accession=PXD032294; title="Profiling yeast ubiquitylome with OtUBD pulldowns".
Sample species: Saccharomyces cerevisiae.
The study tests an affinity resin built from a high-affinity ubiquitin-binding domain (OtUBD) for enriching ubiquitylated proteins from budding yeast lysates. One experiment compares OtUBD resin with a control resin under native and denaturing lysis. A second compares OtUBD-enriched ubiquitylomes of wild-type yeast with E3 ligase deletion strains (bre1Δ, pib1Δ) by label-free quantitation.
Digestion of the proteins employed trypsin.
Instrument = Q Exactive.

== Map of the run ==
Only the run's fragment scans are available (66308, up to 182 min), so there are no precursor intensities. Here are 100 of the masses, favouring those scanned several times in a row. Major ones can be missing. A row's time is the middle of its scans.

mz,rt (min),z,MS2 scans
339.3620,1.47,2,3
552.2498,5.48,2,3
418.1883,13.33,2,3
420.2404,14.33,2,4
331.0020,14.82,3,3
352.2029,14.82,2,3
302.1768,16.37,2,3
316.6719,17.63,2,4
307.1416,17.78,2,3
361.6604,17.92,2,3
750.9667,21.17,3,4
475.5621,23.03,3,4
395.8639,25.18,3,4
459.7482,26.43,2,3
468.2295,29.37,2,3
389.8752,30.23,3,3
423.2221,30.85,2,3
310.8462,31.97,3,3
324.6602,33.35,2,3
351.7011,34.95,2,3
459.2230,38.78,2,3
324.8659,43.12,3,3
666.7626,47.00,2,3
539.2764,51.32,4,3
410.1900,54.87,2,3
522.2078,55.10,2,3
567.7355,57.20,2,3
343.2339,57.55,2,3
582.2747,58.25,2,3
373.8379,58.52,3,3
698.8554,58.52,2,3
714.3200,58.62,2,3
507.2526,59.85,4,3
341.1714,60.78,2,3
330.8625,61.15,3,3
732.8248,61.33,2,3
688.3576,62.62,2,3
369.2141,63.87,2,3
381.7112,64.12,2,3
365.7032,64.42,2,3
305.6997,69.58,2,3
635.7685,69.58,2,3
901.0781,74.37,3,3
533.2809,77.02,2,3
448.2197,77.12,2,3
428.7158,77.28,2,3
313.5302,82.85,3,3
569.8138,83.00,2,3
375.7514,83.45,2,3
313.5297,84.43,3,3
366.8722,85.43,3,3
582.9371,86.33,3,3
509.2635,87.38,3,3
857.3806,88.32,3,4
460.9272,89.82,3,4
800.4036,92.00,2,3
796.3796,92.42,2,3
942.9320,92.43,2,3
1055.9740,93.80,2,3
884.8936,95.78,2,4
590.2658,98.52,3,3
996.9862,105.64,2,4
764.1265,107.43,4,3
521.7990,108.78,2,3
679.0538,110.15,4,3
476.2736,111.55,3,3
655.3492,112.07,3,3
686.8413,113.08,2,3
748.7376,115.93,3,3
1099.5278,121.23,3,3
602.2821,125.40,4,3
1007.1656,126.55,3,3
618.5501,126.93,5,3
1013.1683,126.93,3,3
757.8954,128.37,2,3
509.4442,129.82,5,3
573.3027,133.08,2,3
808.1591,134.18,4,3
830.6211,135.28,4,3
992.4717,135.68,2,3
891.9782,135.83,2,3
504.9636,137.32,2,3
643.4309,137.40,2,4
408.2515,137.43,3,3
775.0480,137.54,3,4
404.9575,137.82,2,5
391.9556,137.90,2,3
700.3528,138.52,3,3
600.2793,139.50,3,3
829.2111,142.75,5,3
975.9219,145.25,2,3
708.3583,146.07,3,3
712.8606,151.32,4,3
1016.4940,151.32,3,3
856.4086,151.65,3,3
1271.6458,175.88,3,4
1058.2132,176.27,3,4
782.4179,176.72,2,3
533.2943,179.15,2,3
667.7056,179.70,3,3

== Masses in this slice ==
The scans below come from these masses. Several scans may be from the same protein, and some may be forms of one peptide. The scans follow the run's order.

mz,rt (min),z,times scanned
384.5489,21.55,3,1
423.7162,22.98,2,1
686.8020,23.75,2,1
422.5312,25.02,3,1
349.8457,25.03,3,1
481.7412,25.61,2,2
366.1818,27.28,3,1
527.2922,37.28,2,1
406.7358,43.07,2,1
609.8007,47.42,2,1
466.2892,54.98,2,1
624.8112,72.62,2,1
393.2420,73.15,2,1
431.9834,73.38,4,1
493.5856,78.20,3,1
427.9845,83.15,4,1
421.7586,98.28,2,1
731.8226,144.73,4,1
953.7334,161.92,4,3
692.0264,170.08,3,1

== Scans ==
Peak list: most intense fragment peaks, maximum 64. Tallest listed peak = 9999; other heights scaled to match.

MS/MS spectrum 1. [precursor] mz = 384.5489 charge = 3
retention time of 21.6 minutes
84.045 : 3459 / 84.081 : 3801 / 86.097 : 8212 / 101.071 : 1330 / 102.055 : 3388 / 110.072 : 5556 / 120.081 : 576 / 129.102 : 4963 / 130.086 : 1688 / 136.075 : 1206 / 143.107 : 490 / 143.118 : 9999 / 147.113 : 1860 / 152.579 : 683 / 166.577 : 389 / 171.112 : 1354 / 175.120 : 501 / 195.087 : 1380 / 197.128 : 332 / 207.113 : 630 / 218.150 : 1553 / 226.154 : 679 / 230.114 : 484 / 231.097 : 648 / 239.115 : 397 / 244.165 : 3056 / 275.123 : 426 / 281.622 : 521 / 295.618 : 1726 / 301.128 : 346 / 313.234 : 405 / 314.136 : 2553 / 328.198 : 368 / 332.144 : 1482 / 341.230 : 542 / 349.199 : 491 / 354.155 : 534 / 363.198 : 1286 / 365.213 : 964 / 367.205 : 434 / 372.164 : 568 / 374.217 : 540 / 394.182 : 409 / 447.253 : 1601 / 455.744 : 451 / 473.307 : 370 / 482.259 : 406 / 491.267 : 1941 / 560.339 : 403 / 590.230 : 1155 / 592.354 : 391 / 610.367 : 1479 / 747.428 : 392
Proposed peptides: {"GLAYHHTKPK": "99%"}
Labelled peaks: 143.118 is a2 | 86.097 is imm(L/I) | 110.072 is imm(H) | 129.102 is y1-H2O | 84.081 is imm(K-NH3) | 244.165 is y2 | 491.267 is y8++ | 147.113 is y1 | 130.086 is y1-NH3 | 610.367 is y5 | 171.112 is b2 | 136.075 is imm(Y) | 365.213 is y6-H2O++ | 226.154 is y2-H2O | 372.164 is AYH internal | 374.217 is y6++ | 455.744 is y7++ | 275.123 is HH internal | 482.259 is y8-H2O++ | 239.115 is HT internal | 747.428 is y6 | 592.354 is y5-H2O | 473.307 is y4 | 301.128 is YH internal
Probable co-eluting peptide: HGHEELTQAK (3+), giving 195.087 is b2 | 218.150 is y2 | 332.144 is b3 | 447.253 is y4 | 560.339 is y5 | 590.230 is b5

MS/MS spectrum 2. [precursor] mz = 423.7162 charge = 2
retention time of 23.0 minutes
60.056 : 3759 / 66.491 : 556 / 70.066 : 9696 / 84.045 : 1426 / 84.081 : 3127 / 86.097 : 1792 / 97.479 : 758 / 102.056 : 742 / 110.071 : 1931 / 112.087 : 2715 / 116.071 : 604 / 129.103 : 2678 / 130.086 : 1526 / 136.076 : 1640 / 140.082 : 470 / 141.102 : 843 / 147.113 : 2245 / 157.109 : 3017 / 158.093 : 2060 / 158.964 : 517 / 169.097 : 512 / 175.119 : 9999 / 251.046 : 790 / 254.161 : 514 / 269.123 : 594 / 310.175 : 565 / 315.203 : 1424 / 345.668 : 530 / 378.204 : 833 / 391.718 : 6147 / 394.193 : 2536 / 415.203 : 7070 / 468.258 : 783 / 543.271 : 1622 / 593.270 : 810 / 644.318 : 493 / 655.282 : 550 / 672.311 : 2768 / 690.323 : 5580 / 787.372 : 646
Proposed peptides: {"RPSMAER": "98%"}
Labelled peaks: 175.119 is y1 | 70.066 is imm(P) | 415.203 is precursor-NH3++ | 690.323 is y6 | 157.109 is y1-H2O | 672.311 is b6 | 112.087 is imm(R-NH3) | 158.093 is y1-NH3 | 543.271 is b5 | 84.045 is imm(E-H2O) | 593.270 is y5 | 102.056 is imm(E) | 655.282 is b6-NH3 | 345.668 is y6++ | 254.161 is b2 | 644.318 is a6

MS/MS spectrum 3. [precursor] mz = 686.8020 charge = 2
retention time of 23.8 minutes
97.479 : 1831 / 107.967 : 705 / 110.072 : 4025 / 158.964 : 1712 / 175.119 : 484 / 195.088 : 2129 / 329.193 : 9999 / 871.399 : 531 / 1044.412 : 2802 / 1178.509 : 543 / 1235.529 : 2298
Proposed peptides: {"HGGSYGQNQDPGR": "90%"}
Labelled peaks: 329.193 is y3 | 110.072 is imm(H) | 1044.412 is b10 | 1235.529 is y12 | 195.088 is b2 | 1178.509 is y11 | 871.399 is y8 | 175.119 is y1

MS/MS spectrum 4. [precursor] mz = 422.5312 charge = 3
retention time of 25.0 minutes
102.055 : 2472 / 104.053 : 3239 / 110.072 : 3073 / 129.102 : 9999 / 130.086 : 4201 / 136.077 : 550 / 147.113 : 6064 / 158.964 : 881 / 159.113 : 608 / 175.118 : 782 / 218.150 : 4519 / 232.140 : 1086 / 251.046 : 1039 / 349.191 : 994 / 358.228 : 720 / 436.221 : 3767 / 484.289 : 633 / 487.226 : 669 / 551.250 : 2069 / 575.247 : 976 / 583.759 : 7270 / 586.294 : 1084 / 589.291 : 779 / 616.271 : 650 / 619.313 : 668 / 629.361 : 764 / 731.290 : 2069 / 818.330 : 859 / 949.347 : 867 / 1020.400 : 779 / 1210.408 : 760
Proposed peptides: {"VSRENEDSMAK": "99%"}
Labelled peaks: 129.102 is y1-H2O | 583.759 is y10++ | 147.113 is y1 | 218.150 is y2 | 130.086 is y1-NH3 | 436.221 is y4 | 104.053 is imm(M) | 102.055 is imm(E) | 551.250 is y5 | 586.294 is b5 | 349.191 is y3 | 575.247 is y10-NH3++ | 487.226 is SREN internal | 159.113 is a2

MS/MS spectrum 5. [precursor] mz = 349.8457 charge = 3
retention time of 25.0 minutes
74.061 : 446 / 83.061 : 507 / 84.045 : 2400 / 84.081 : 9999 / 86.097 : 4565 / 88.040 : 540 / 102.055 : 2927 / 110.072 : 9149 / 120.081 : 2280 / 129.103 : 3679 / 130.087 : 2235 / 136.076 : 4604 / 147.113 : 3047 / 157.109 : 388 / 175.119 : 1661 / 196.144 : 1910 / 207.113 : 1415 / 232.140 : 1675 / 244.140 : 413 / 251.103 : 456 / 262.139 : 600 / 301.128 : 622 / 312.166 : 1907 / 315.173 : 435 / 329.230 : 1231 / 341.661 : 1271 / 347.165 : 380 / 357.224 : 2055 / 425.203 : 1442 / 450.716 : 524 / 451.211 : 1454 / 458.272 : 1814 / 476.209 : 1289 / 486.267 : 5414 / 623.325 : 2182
Proposed peptides: {"RSLEHYDK": "99%"}
Labelled peaks: 84.081 is imm(K-NH3) | 110.072 is imm(H) | 486.267 is b4 | 136.076 is imm(Y) | 86.097 is imm(L/I) | 129.103 is y1-H2O | 147.113 is y1 | 102.055 is imm(E) | 84.045 is imm(E-H2O) | 130.087 is y1-NH3 | 623.325 is b5 | 357.224 is b3 | 312.166 is b5++ | 458.272 is a4 | 451.211 is b7++ | 425.203 is y3 | 329.230 is a3 | 301.128 is HY internal | 262.139 is y2 | 88.040 is imm(D) | 74.061 is y1++ | 244.140 is b2

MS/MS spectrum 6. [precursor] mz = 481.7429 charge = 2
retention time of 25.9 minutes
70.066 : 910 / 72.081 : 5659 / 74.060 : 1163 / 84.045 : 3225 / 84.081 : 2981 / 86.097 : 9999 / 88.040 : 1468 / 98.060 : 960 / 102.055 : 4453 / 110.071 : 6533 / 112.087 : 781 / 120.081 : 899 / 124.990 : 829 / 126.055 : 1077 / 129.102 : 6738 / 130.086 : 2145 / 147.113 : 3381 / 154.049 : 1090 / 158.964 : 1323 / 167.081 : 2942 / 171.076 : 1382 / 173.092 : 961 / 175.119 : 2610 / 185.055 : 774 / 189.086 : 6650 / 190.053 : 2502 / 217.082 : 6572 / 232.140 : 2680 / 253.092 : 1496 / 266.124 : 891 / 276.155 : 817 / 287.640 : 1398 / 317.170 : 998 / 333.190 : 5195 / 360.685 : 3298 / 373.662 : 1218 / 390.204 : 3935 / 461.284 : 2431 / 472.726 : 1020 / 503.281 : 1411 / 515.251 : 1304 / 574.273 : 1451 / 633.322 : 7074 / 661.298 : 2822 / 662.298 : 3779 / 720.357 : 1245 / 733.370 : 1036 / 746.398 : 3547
Proposed peptides: {"SEITQQEK": "90%"}
Labelled peaks: 86.097 is imm(L/I) | 633.322 is y5 | 129.102 is y1-H2O | 189.086 is a2 | 217.082 is b2 | 102.055 is imm(E) | 746.398 is y6 | 147.113 is y1 | 84.045 is imm(E-H2O) | 84.081 is imm(K-NH3) | 130.086 is y1-NH3 | 515.251 is y4-NH3 | 74.060 is imm(T) | 317.170 is y5++ | 276.155 is y2

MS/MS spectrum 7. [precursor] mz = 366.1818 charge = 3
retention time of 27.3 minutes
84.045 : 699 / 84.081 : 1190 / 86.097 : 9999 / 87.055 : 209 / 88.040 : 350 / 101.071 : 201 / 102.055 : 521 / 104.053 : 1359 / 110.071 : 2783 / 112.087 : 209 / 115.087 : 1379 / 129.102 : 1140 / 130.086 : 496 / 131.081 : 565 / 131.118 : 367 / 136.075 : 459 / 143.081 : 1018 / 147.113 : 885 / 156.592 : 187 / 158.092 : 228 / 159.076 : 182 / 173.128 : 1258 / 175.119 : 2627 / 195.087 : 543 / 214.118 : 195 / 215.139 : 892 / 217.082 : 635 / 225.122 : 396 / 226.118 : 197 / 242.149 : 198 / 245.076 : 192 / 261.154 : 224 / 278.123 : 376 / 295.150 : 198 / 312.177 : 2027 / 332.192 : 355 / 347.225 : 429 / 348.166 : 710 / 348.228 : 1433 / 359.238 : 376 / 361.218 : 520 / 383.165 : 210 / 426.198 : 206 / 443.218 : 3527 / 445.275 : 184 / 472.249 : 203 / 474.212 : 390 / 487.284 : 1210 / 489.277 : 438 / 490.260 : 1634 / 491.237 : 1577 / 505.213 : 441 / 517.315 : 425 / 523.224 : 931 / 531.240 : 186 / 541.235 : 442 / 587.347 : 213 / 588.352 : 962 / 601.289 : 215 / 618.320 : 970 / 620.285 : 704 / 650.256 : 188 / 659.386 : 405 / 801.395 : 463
Proposed peptides: {"ASHGTSIMHR": "99%"}
Labelled peaks: 86.097 is imm(L/I) | 443.218 is y3 | 110.071 is imm(H) | 175.119 is y1 | 312.177 is y2 | 104.053 is imm(M) | 523.224 is b6-H2O | 131.081 is a2 | 195.087 is HG internal | 801.395 is y7 | 541.235 is b6 | 278.123 is b3-H2O | 158.092 is y1-NH3 | 383.165 is SHGT internal | 112.087 is imm(R-NH3) | 295.150 is y2-NH3 | 156.592 is y2++ | 159.076 is b2

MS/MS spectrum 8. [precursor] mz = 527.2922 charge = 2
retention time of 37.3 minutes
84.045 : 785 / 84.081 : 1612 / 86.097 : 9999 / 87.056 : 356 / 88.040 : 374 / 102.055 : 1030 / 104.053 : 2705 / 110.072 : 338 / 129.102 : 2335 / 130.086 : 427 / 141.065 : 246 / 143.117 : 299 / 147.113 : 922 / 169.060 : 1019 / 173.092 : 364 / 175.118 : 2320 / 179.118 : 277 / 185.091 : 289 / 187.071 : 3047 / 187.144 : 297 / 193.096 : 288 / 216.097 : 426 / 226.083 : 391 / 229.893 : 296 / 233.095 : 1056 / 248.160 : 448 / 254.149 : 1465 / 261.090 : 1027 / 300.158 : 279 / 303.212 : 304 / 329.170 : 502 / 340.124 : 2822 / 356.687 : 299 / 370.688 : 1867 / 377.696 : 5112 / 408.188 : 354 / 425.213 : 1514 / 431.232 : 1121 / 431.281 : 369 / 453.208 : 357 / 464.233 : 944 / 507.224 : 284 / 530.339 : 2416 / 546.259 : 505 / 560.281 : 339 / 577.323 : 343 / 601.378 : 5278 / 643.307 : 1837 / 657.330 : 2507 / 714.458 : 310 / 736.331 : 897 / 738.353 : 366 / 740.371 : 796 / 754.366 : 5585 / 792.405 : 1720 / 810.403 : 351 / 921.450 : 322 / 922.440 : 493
Proposed peptides: {"(pyro)-QNNIAVQKR": "99%"}
Labelled peaks: 86.097 is imm(L/I) | 601.378 is y5 | 340.124 is b3 | 530.339 is y4 | 175.118 is y1 | 84.081 is imm(K-NH3) | 425.213 is a4 | 431.232 is b8-H2O++ | 84.045 is a1 | 226.083 is b2 | 453.208 is b4 | 87.056 is imm(N) | 714.458 is y6 | 303.212 is y2

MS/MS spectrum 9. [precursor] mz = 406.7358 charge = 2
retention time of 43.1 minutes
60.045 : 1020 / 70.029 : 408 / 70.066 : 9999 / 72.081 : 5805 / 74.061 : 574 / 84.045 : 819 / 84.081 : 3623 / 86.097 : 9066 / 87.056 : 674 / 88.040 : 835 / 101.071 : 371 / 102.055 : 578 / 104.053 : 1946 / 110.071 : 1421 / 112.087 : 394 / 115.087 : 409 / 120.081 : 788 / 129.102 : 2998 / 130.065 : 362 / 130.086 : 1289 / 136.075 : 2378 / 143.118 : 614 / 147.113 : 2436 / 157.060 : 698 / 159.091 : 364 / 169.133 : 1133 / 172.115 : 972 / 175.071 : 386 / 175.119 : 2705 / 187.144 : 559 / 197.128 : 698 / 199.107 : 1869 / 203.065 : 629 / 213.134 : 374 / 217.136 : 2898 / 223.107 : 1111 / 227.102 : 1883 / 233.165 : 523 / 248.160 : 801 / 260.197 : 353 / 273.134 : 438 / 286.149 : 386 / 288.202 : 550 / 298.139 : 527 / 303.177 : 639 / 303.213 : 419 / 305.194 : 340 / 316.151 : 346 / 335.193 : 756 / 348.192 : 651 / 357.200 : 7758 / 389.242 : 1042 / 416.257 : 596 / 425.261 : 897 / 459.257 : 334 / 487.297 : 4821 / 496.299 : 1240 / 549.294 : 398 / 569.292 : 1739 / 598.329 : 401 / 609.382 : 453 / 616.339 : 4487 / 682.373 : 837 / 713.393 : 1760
Proposed peptides: {"VPEALQR": "99%"}
Labelled peaks: 70.066 is imm(P) | 86.097 is imm(L/I) | 357.200 is y6++ | 72.081 is imm(V) | 487.297 is y4 | 616.339 is y5 | 175.119 is y1 | 227.102 is PE internal | 199.107 is PE-CO internal | 713.393 is y6 | 169.133 is a2 | 84.045 is imm(E-H2O) | 197.128 is b2 | 348.192 is y6-H2O++ | 303.177 is y2 | 416.257 is y3 | 102.055 is imm(E) | 298.139 is PEA internal | 598.329 is y5-H2O | 112.087 is imm(R-NH3) | 286.149 is y2-NH3 | 101.071 is imm(Q)
Probable co-eluting peptide: SDLAHLR (2+), giving 203.065 is b2 | 288.202 is y2 | 316.151 is b3 | 425.261 is y3 | 496.299 is y4 | 609.382 is y5

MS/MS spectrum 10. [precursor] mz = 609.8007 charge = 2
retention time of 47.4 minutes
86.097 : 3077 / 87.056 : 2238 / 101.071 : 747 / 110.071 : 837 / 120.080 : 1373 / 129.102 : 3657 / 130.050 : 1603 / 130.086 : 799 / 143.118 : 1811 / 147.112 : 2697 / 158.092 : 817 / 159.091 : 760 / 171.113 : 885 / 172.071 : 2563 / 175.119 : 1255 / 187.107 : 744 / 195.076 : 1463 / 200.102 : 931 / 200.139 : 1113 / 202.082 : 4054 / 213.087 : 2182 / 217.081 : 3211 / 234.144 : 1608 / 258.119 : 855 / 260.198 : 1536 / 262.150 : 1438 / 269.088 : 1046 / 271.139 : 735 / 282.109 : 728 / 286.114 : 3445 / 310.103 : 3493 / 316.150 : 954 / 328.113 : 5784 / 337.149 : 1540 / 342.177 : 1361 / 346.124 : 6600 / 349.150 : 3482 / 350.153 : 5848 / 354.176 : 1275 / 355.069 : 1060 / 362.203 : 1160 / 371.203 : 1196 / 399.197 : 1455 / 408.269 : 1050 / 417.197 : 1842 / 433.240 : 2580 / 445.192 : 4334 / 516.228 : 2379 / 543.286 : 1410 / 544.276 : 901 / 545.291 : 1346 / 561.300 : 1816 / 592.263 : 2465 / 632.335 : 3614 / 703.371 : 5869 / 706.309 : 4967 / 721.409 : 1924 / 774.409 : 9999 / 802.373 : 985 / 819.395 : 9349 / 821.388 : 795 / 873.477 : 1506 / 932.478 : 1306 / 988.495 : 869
Proposed peptides: {"(ac)-STDVAAAQAQSK": "99%"}
Labelled peaks: 774.409 is y8 | 346.124 is b3 | 703.371 is y7 | 328.113 is b3-H2O | 445.192 is b4 | 129.102 is y1-H2O | 632.335 is y6 | 217.081 is TD internal | 147.112 is y1 | 433.240 is y4 | 516.228 is b5 | 213.087 is b2-H2O | 417.197 is a4 | 561.300 is y5 | 143.118 is VA-CO internal | 234.144 is y2 | 130.050 is b1 | 873.477 is y9 | 399.197 is AQAQ internal | 543.286 is y5-H2O | 342.177 is AAAQ internal | 362.203 is y3 | 316.150 is TDV internal | 200.102 is AQ internal | 544.276 is y5-NH3 | 171.113 is VA internal | 988.495 is y10 | 130.086 is y1-NH3 | 101.071 is imm(Q) | 271.139 is AAQ internal

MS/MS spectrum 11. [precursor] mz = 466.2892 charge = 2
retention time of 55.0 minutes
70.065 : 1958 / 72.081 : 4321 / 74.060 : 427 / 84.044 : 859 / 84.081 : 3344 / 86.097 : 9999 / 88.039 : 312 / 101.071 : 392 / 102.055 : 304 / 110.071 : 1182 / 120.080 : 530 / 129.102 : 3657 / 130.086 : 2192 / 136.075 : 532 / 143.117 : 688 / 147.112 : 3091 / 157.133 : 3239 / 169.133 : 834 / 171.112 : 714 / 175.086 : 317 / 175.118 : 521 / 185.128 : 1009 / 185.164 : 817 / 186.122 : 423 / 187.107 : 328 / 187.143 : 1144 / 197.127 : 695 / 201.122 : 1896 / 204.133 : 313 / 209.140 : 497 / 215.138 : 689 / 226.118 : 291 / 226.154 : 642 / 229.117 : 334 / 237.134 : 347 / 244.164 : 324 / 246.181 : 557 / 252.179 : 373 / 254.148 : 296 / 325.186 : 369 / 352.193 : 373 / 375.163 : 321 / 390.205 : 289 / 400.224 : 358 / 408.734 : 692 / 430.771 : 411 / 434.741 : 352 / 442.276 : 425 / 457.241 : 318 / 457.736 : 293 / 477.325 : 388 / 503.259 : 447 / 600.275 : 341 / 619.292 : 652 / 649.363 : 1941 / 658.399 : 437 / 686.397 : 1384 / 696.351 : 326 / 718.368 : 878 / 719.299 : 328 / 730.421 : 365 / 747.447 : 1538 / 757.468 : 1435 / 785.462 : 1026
Proposed peptides: {"ALTRPFVK": "99%"}
Labelled peaks: 86.097 is imm(L/I) | 72.081 is imm(V) | 129.102 is y1-H2O | 84.081 is imm(K-NH3) | 157.133 is a2 | 147.112 is y1 | 130.086 is y1-NH3 | 70.065 is imm(P) | 747.447 is y6 | 757.468 is a7 | 686.397 is b6 | 187.143 is LT-CO internal | 785.462 is b7 | 185.128 is b2 | 197.127 is LT-H2O internal | 215.138 is LT internal | 246.181 is y2 | 120.080 is imm(F) | 658.399 is a6 | 74.060 is imm(T) | 442.276 is b4 | 430.771 is y7++ | 730.421 is y6-NH3

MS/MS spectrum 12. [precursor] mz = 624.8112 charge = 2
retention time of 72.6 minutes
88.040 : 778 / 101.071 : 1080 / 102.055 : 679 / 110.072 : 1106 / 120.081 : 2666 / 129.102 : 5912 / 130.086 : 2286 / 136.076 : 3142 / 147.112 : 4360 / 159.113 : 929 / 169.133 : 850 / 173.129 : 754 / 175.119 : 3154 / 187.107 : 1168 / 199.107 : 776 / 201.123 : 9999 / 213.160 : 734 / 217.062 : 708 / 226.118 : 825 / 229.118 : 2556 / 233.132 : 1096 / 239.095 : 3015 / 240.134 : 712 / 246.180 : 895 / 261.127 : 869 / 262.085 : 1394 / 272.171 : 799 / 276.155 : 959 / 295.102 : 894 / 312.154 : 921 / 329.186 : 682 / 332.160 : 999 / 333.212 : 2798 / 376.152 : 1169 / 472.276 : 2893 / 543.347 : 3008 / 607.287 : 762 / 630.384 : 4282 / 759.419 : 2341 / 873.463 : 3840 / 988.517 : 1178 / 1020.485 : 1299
Proposed peptides: {"DIM(ox)NESPISVK": "99%"}
Labelled peaks: 201.123 is a2 | 129.102 is y1-H2O | 147.112 is y1 | 630.384 is y6 | 873.463 is y8 | 543.347 is y5 | 333.212 is y3 | 229.118 is b2 | 759.419 is y7 | 130.086 is y1-NH3 | 262.085 is M(ox)N internal | 376.152 is b3 | 187.107 is SV internal | 233.132 is IM(ox)-CO internal | 159.113 is SV-CO internal | 312.154 is b3-CH4SO | 246.180 is y2 | 261.127 is IM(ox) internal | 88.040 is a1 | 102.055 is imm(E)

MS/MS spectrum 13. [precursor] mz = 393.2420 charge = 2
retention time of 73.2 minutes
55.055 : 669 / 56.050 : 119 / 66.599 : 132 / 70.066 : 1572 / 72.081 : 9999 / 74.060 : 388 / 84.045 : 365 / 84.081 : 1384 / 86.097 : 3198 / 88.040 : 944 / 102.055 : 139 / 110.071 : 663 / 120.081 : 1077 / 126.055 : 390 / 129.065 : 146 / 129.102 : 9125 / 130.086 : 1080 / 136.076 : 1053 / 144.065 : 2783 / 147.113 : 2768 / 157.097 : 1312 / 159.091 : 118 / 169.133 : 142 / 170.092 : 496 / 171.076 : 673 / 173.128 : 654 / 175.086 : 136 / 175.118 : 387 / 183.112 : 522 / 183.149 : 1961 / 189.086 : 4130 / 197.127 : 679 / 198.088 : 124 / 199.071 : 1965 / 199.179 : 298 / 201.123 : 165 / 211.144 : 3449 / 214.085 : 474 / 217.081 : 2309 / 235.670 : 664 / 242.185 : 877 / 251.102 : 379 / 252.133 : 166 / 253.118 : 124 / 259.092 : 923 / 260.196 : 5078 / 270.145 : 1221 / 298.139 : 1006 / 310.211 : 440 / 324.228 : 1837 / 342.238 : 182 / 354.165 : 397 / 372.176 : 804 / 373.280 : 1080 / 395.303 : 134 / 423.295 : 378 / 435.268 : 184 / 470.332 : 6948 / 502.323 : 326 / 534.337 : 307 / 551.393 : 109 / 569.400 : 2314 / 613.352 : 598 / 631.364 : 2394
Proposed peptides: {"DTVPILK": "99%"}
Labelled peaks: 72.081 is imm(V) | 129.102 is y1-H2O | 470.332 is y4 | 260.196 is y2 | 189.086 is a2 | 211.144 is PI internal | 86.097 is imm(L/I) | 147.113 is y1 | 569.400 is y5 | 217.081 is b2 | 199.071 is b2-H2O | 183.149 is PI-CO internal | 324.228 is PIL internal | 70.066 is imm(P) | 84.081 is imm(K-NH3) | 373.280 is y3 | 130.086 is y1-NH3 | 298.139 is b3-H2O | 88.040 is a1 | 242.185 is y2-H2O | 197.127 is VP internal | 235.670 is y4++ | 173.128 is TV-CO internal | 183.112 is TV-H2O internal | 310.211 is VPI internal | 74.060 is imm(T) | 423.295 is VPIL internal | 201.123 is TV internal | 169.133 is VP-CO internal

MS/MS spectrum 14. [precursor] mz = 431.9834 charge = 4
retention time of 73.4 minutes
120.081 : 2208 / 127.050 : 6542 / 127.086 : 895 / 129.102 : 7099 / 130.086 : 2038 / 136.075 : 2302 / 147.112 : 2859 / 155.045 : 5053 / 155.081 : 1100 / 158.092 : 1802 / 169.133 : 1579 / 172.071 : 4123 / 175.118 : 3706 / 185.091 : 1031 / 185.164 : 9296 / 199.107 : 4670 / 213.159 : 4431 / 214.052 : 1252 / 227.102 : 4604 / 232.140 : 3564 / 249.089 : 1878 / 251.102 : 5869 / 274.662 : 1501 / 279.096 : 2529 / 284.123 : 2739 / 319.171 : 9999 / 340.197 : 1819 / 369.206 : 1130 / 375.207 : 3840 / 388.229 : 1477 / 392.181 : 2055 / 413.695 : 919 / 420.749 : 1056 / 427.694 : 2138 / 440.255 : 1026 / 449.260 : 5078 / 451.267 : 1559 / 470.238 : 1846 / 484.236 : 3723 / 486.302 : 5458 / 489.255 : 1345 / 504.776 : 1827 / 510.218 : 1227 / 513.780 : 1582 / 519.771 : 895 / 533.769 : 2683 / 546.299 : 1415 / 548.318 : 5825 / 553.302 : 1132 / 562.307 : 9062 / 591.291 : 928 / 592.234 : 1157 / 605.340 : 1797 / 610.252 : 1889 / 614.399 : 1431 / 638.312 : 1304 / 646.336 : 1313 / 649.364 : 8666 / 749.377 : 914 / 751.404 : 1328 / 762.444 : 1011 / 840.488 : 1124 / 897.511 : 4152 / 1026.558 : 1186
Proposed peptides: {"TM(ox)KPDQHLVINISGR": "99%"}
Labelled peaks: 319.171 is y3 | 484.236 is b8++ | 175.118 is y1 | 232.140 is y2 | 533.769 is b9++ | 427.694 is b7++ | 249.089 is b2 | 158.092 is y1-NH3 | 546.299 is y5 | 185.091 is b2-CH4SO

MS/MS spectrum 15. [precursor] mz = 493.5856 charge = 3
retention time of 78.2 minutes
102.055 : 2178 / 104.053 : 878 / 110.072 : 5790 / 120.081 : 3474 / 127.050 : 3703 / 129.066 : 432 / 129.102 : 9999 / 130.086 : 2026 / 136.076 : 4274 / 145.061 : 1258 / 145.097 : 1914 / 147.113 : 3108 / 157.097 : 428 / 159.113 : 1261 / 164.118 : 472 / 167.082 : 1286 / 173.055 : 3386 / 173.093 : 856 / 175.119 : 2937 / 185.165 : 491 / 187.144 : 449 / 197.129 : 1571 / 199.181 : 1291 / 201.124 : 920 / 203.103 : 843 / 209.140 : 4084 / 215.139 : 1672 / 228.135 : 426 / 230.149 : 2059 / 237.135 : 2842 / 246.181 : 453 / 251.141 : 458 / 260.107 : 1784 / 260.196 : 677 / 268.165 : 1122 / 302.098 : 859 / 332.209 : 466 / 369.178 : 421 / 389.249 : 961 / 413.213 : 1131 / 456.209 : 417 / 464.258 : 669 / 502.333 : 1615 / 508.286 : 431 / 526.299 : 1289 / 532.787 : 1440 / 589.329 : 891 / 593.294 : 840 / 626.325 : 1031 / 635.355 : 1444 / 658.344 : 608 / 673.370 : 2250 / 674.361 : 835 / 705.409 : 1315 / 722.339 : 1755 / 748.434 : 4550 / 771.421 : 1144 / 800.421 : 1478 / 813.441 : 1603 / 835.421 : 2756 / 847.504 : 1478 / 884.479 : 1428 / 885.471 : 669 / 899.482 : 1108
Proposed peptides: {"GDEITKLEEAM(ox)VK": "99%"}
Labelled peaks: 129.102 is y1-H2O | 173.055 is b2 | 147.113 is y1 | 835.421 is y7 | 102.055 is imm(E) | 130.086 is y1-NH3 | 722.339 is y6 | 532.787 is y9++ | 145.061 is a2 | 771.421 is y7-CH4SO | 589.329 is y10++ | 104.053 is imm(M) | 302.098 is b3 | 593.294 is y5 | 464.258 is y4 | 658.344 is y6-CH4SO | 246.181 is y2

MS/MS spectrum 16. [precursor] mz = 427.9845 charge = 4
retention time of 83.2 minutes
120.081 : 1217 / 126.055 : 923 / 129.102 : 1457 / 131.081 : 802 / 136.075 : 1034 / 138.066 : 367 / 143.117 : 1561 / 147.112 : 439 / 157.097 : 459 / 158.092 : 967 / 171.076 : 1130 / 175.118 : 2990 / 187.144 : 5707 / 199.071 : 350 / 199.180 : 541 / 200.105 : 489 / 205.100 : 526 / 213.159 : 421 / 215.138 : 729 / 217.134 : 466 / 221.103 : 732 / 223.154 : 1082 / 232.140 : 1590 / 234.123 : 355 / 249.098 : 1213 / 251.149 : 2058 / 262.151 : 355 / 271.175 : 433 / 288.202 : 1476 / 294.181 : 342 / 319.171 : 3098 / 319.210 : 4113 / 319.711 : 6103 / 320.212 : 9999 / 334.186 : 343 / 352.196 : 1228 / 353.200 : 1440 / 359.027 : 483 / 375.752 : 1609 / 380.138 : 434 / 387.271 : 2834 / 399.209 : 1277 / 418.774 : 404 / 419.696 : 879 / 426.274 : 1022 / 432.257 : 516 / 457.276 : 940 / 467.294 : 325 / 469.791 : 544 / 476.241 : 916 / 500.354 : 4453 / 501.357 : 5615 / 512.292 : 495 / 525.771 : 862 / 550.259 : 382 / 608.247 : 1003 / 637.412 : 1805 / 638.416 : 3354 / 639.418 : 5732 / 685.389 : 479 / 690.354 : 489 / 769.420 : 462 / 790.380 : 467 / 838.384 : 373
Compared with scan 14, this peptide measures about 16.00 Da lighter. Recurring here: scan 14's y1, y2 and y3. Shifted by that mass, divided by the ion's charge: that scan's b7++ to 419.696, b8++ to 476.241, b9++ to 525.771.
Proposed peptides: {"TMKPDQHLVINISGR": "90%"}
Labelled peaks: 319.171 is y3 | 175.118 is y1 | 232.140 is y2 | 158.092 is y1-NH3 | 476.241 is b8++ | 419.696 is b7++ | 525.771 is b9++ | 205.100 is a2 | 432.257 is y4 | 838.384 is b7

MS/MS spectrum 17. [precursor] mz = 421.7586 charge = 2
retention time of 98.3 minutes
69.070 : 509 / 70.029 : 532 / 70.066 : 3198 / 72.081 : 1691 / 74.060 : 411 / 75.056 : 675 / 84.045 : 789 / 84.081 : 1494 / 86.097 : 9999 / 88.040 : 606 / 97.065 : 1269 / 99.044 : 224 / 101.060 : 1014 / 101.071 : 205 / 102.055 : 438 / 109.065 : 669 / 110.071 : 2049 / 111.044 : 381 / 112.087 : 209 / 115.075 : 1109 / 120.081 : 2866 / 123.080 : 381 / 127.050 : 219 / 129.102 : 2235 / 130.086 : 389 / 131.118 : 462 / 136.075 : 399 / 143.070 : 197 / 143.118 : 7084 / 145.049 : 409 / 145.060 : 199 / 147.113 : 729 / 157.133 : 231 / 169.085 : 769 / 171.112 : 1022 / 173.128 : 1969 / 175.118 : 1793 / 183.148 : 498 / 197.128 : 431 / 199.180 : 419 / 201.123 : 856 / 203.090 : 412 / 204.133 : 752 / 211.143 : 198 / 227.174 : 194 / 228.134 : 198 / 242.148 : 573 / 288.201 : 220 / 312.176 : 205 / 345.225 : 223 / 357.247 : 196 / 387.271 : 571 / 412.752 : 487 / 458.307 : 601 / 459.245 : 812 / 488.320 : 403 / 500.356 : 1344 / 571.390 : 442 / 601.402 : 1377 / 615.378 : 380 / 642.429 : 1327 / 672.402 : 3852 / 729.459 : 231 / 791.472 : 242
Proposed peptides: {"GIGDIVLR": "99%"}
Labelled peaks: 86.097 is imm(L/I) | 143.118 is a2 | 672.402 is y6 | 175.118 is y1 | 72.081 is imm(V) | 500.356 is y4 | 171.112 is b2 | 88.040 is imm(D) | 387.271 is y3 | 412.752 is precursor-H2O++ | 615.378 is y5 | 288.201 is y2 | 112.087 is imm(R-NH3) | 228.134 is b3
Probable co-eluting peptide: SIAIIIGR (2+), giving 201.123 is b2 | 345.225 is y3 | 458.307 is y4 | 571.390 is y5 | 642.429 is y6

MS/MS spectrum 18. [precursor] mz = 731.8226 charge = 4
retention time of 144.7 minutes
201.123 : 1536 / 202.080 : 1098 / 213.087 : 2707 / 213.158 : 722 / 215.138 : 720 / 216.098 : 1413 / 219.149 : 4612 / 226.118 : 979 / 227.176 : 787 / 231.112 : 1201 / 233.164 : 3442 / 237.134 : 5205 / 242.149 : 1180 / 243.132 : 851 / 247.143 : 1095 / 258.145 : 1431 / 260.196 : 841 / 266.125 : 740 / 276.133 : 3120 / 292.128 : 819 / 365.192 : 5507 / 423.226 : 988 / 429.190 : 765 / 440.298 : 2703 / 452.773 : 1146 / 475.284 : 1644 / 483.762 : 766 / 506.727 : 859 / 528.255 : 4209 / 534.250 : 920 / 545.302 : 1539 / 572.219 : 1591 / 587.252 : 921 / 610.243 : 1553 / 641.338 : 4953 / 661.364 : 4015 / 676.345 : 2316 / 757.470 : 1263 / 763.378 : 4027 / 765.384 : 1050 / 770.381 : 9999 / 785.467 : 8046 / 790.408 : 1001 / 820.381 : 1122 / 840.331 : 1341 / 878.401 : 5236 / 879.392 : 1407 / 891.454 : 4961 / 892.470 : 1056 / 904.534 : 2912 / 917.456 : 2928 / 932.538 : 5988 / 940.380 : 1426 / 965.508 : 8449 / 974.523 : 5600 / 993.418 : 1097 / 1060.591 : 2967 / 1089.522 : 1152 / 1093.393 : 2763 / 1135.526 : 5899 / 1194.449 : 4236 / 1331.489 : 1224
Proposed peptides: {"VHQYLEFQSLSNFHTYENDC(mmts)FEK": "99%"}
Labelled peaks: 770.381 is b6 | 365.192 is b3 | 237.134 is b2 | 641.338 is b5 | 1194.449 is y9 | 528.255 is b4 | 917.456 is b7 | 1093.393 is y8 | 572.219 is y4 | 258.145 is y2-H2O | 940.380 is y15++ | 840.331 is y13++ | 1331.489 is y10 | 423.226 is y3 | 534.250 is QYLE internal | 429.190 is HQY internal

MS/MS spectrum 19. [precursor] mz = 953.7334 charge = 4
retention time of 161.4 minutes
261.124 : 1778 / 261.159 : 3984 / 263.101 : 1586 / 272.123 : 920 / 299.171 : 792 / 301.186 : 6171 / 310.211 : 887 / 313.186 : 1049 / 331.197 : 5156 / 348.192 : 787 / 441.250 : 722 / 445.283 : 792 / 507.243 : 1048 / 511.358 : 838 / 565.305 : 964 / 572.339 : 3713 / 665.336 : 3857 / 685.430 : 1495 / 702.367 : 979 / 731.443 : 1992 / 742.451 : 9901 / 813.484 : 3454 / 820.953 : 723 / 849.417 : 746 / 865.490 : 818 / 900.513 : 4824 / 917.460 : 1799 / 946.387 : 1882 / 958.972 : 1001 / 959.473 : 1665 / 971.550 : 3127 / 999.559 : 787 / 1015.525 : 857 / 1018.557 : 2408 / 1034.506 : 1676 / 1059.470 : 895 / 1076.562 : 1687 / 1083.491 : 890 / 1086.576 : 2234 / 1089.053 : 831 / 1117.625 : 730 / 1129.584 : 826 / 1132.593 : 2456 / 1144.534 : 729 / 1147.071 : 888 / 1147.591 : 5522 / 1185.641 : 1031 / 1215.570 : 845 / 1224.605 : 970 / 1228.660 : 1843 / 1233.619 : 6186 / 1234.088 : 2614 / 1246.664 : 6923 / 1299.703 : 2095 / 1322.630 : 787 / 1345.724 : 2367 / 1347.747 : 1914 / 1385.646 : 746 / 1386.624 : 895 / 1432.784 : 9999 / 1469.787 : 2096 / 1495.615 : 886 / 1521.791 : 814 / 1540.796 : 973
Proposed peptides: unassigned

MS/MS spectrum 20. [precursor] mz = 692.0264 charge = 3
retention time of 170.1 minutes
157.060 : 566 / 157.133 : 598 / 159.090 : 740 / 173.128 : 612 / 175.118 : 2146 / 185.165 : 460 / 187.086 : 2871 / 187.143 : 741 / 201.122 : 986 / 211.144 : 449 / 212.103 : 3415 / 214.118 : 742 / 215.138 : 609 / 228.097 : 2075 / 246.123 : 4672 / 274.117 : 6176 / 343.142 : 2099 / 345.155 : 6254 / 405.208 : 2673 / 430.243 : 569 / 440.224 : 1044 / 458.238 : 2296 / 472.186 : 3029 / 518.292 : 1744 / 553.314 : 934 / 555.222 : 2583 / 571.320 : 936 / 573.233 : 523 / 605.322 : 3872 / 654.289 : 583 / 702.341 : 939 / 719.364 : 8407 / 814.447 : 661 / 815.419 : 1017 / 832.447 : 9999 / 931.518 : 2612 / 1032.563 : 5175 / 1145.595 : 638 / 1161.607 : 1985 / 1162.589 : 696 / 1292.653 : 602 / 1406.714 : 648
Proposed peptides: {"SWALLPNMETVLNSLTER": "99%"}
Labelled peaks: 832.447 is y7 | 719.364 is y6 | 345.155 is b3 | 274.117 is b2 | 1032.563 is y9 | 246.123 is a2 | 605.322 is y5 | 212.103 is PN internal | 472.186 is PNME internal | 405.208 is y3 | 931.518 is y8 | 458.238 is b4 | 175.118 is y1 | 343.142 is PNM internal | 1161.607 is y10 | 518.292 is y4 | 440.224 is b4-H2O | 815.419 is y7-NH3 | 201.122 is TV internal | 702.341 is y6-NH3 | 571.320 is b5 | 553.314 is b5-H2O | 187.143 is LT-CO internal | 159.090 is imm(W) | 814.447 is y7-H2O | 173.128 is TV-CO internal | 215.138 is LT internal | 1292.653 is y11 | 430.243 is a4 | 573.233 is PNMET internal | 211.144 is LP internal

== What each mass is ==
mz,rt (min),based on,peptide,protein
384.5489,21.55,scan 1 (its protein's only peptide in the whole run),GLAYHHTKPK,SNU56 (rests on one peptide)
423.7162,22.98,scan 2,RPSMAER,MRS6
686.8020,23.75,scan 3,HGGSYGQNQDPGR,MRPL9
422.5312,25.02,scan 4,VSRENEDSMAK,NIP1
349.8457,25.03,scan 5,RSLEHYDK,NIP1
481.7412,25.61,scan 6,SEITQQEK,SMC4
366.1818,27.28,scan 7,ASHGTSIMHR,MRPL9
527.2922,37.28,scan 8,(pyro)-QNNIAVQKR,NIP1
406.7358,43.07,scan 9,VPEALQR,MRS6
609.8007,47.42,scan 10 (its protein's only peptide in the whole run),(ac)-STDVAAAQAQSK,SEM1 (rests on one peptide)
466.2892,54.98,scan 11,ALTRPFVK,NIP1
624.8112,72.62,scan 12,DIM(ox)NESPISVK,GEF1
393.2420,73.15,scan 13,DTVPILK,TRP5
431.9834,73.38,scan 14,TM(ox)KPDQHLVINISGR,TRP5
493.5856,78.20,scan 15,GDEITKLEEAM(ox)VK,NIP1
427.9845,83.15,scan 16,TMKPDQHLVINISGR,TRP5
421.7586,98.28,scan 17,GIGDIVLR,ROM2
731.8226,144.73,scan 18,VHQYLEFQSLSNFHTYENDC(mmts)FEK,MRS6
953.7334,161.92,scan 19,not assigned,-
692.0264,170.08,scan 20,SWALLPNMETVLNSLTER,NIP1

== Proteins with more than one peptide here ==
- Scans 2, 9 and 18: 3 peptides of Rab proteins geranylgeranyltransferase component A (MRS6, P32864). These scans cover residues 7-13, 153-175 and 254-260 of its 603 residues.
- Scans 3 and 7: 2 peptides of Large ribosomal subunit protein uL3m (MRPL9, P31334). These scans cover residues 191-213 of its 269 residues.
- Scans 4, 5, 8, 11, 15 and 20: 6 peptides of Eukaryotic translation initiation factor 3 subunit C (NIP1, P32497). These scans cover residues 205-215, 428-435, 493-501, 654-661, 699-716 and 781-793 of its 812 residues.
- Scans 13, 14 and 16: 2 peptides of Tryptophan synthase (TRP5, P00931). These scans cover residues 33-39 and 662-676 of its 707 residues.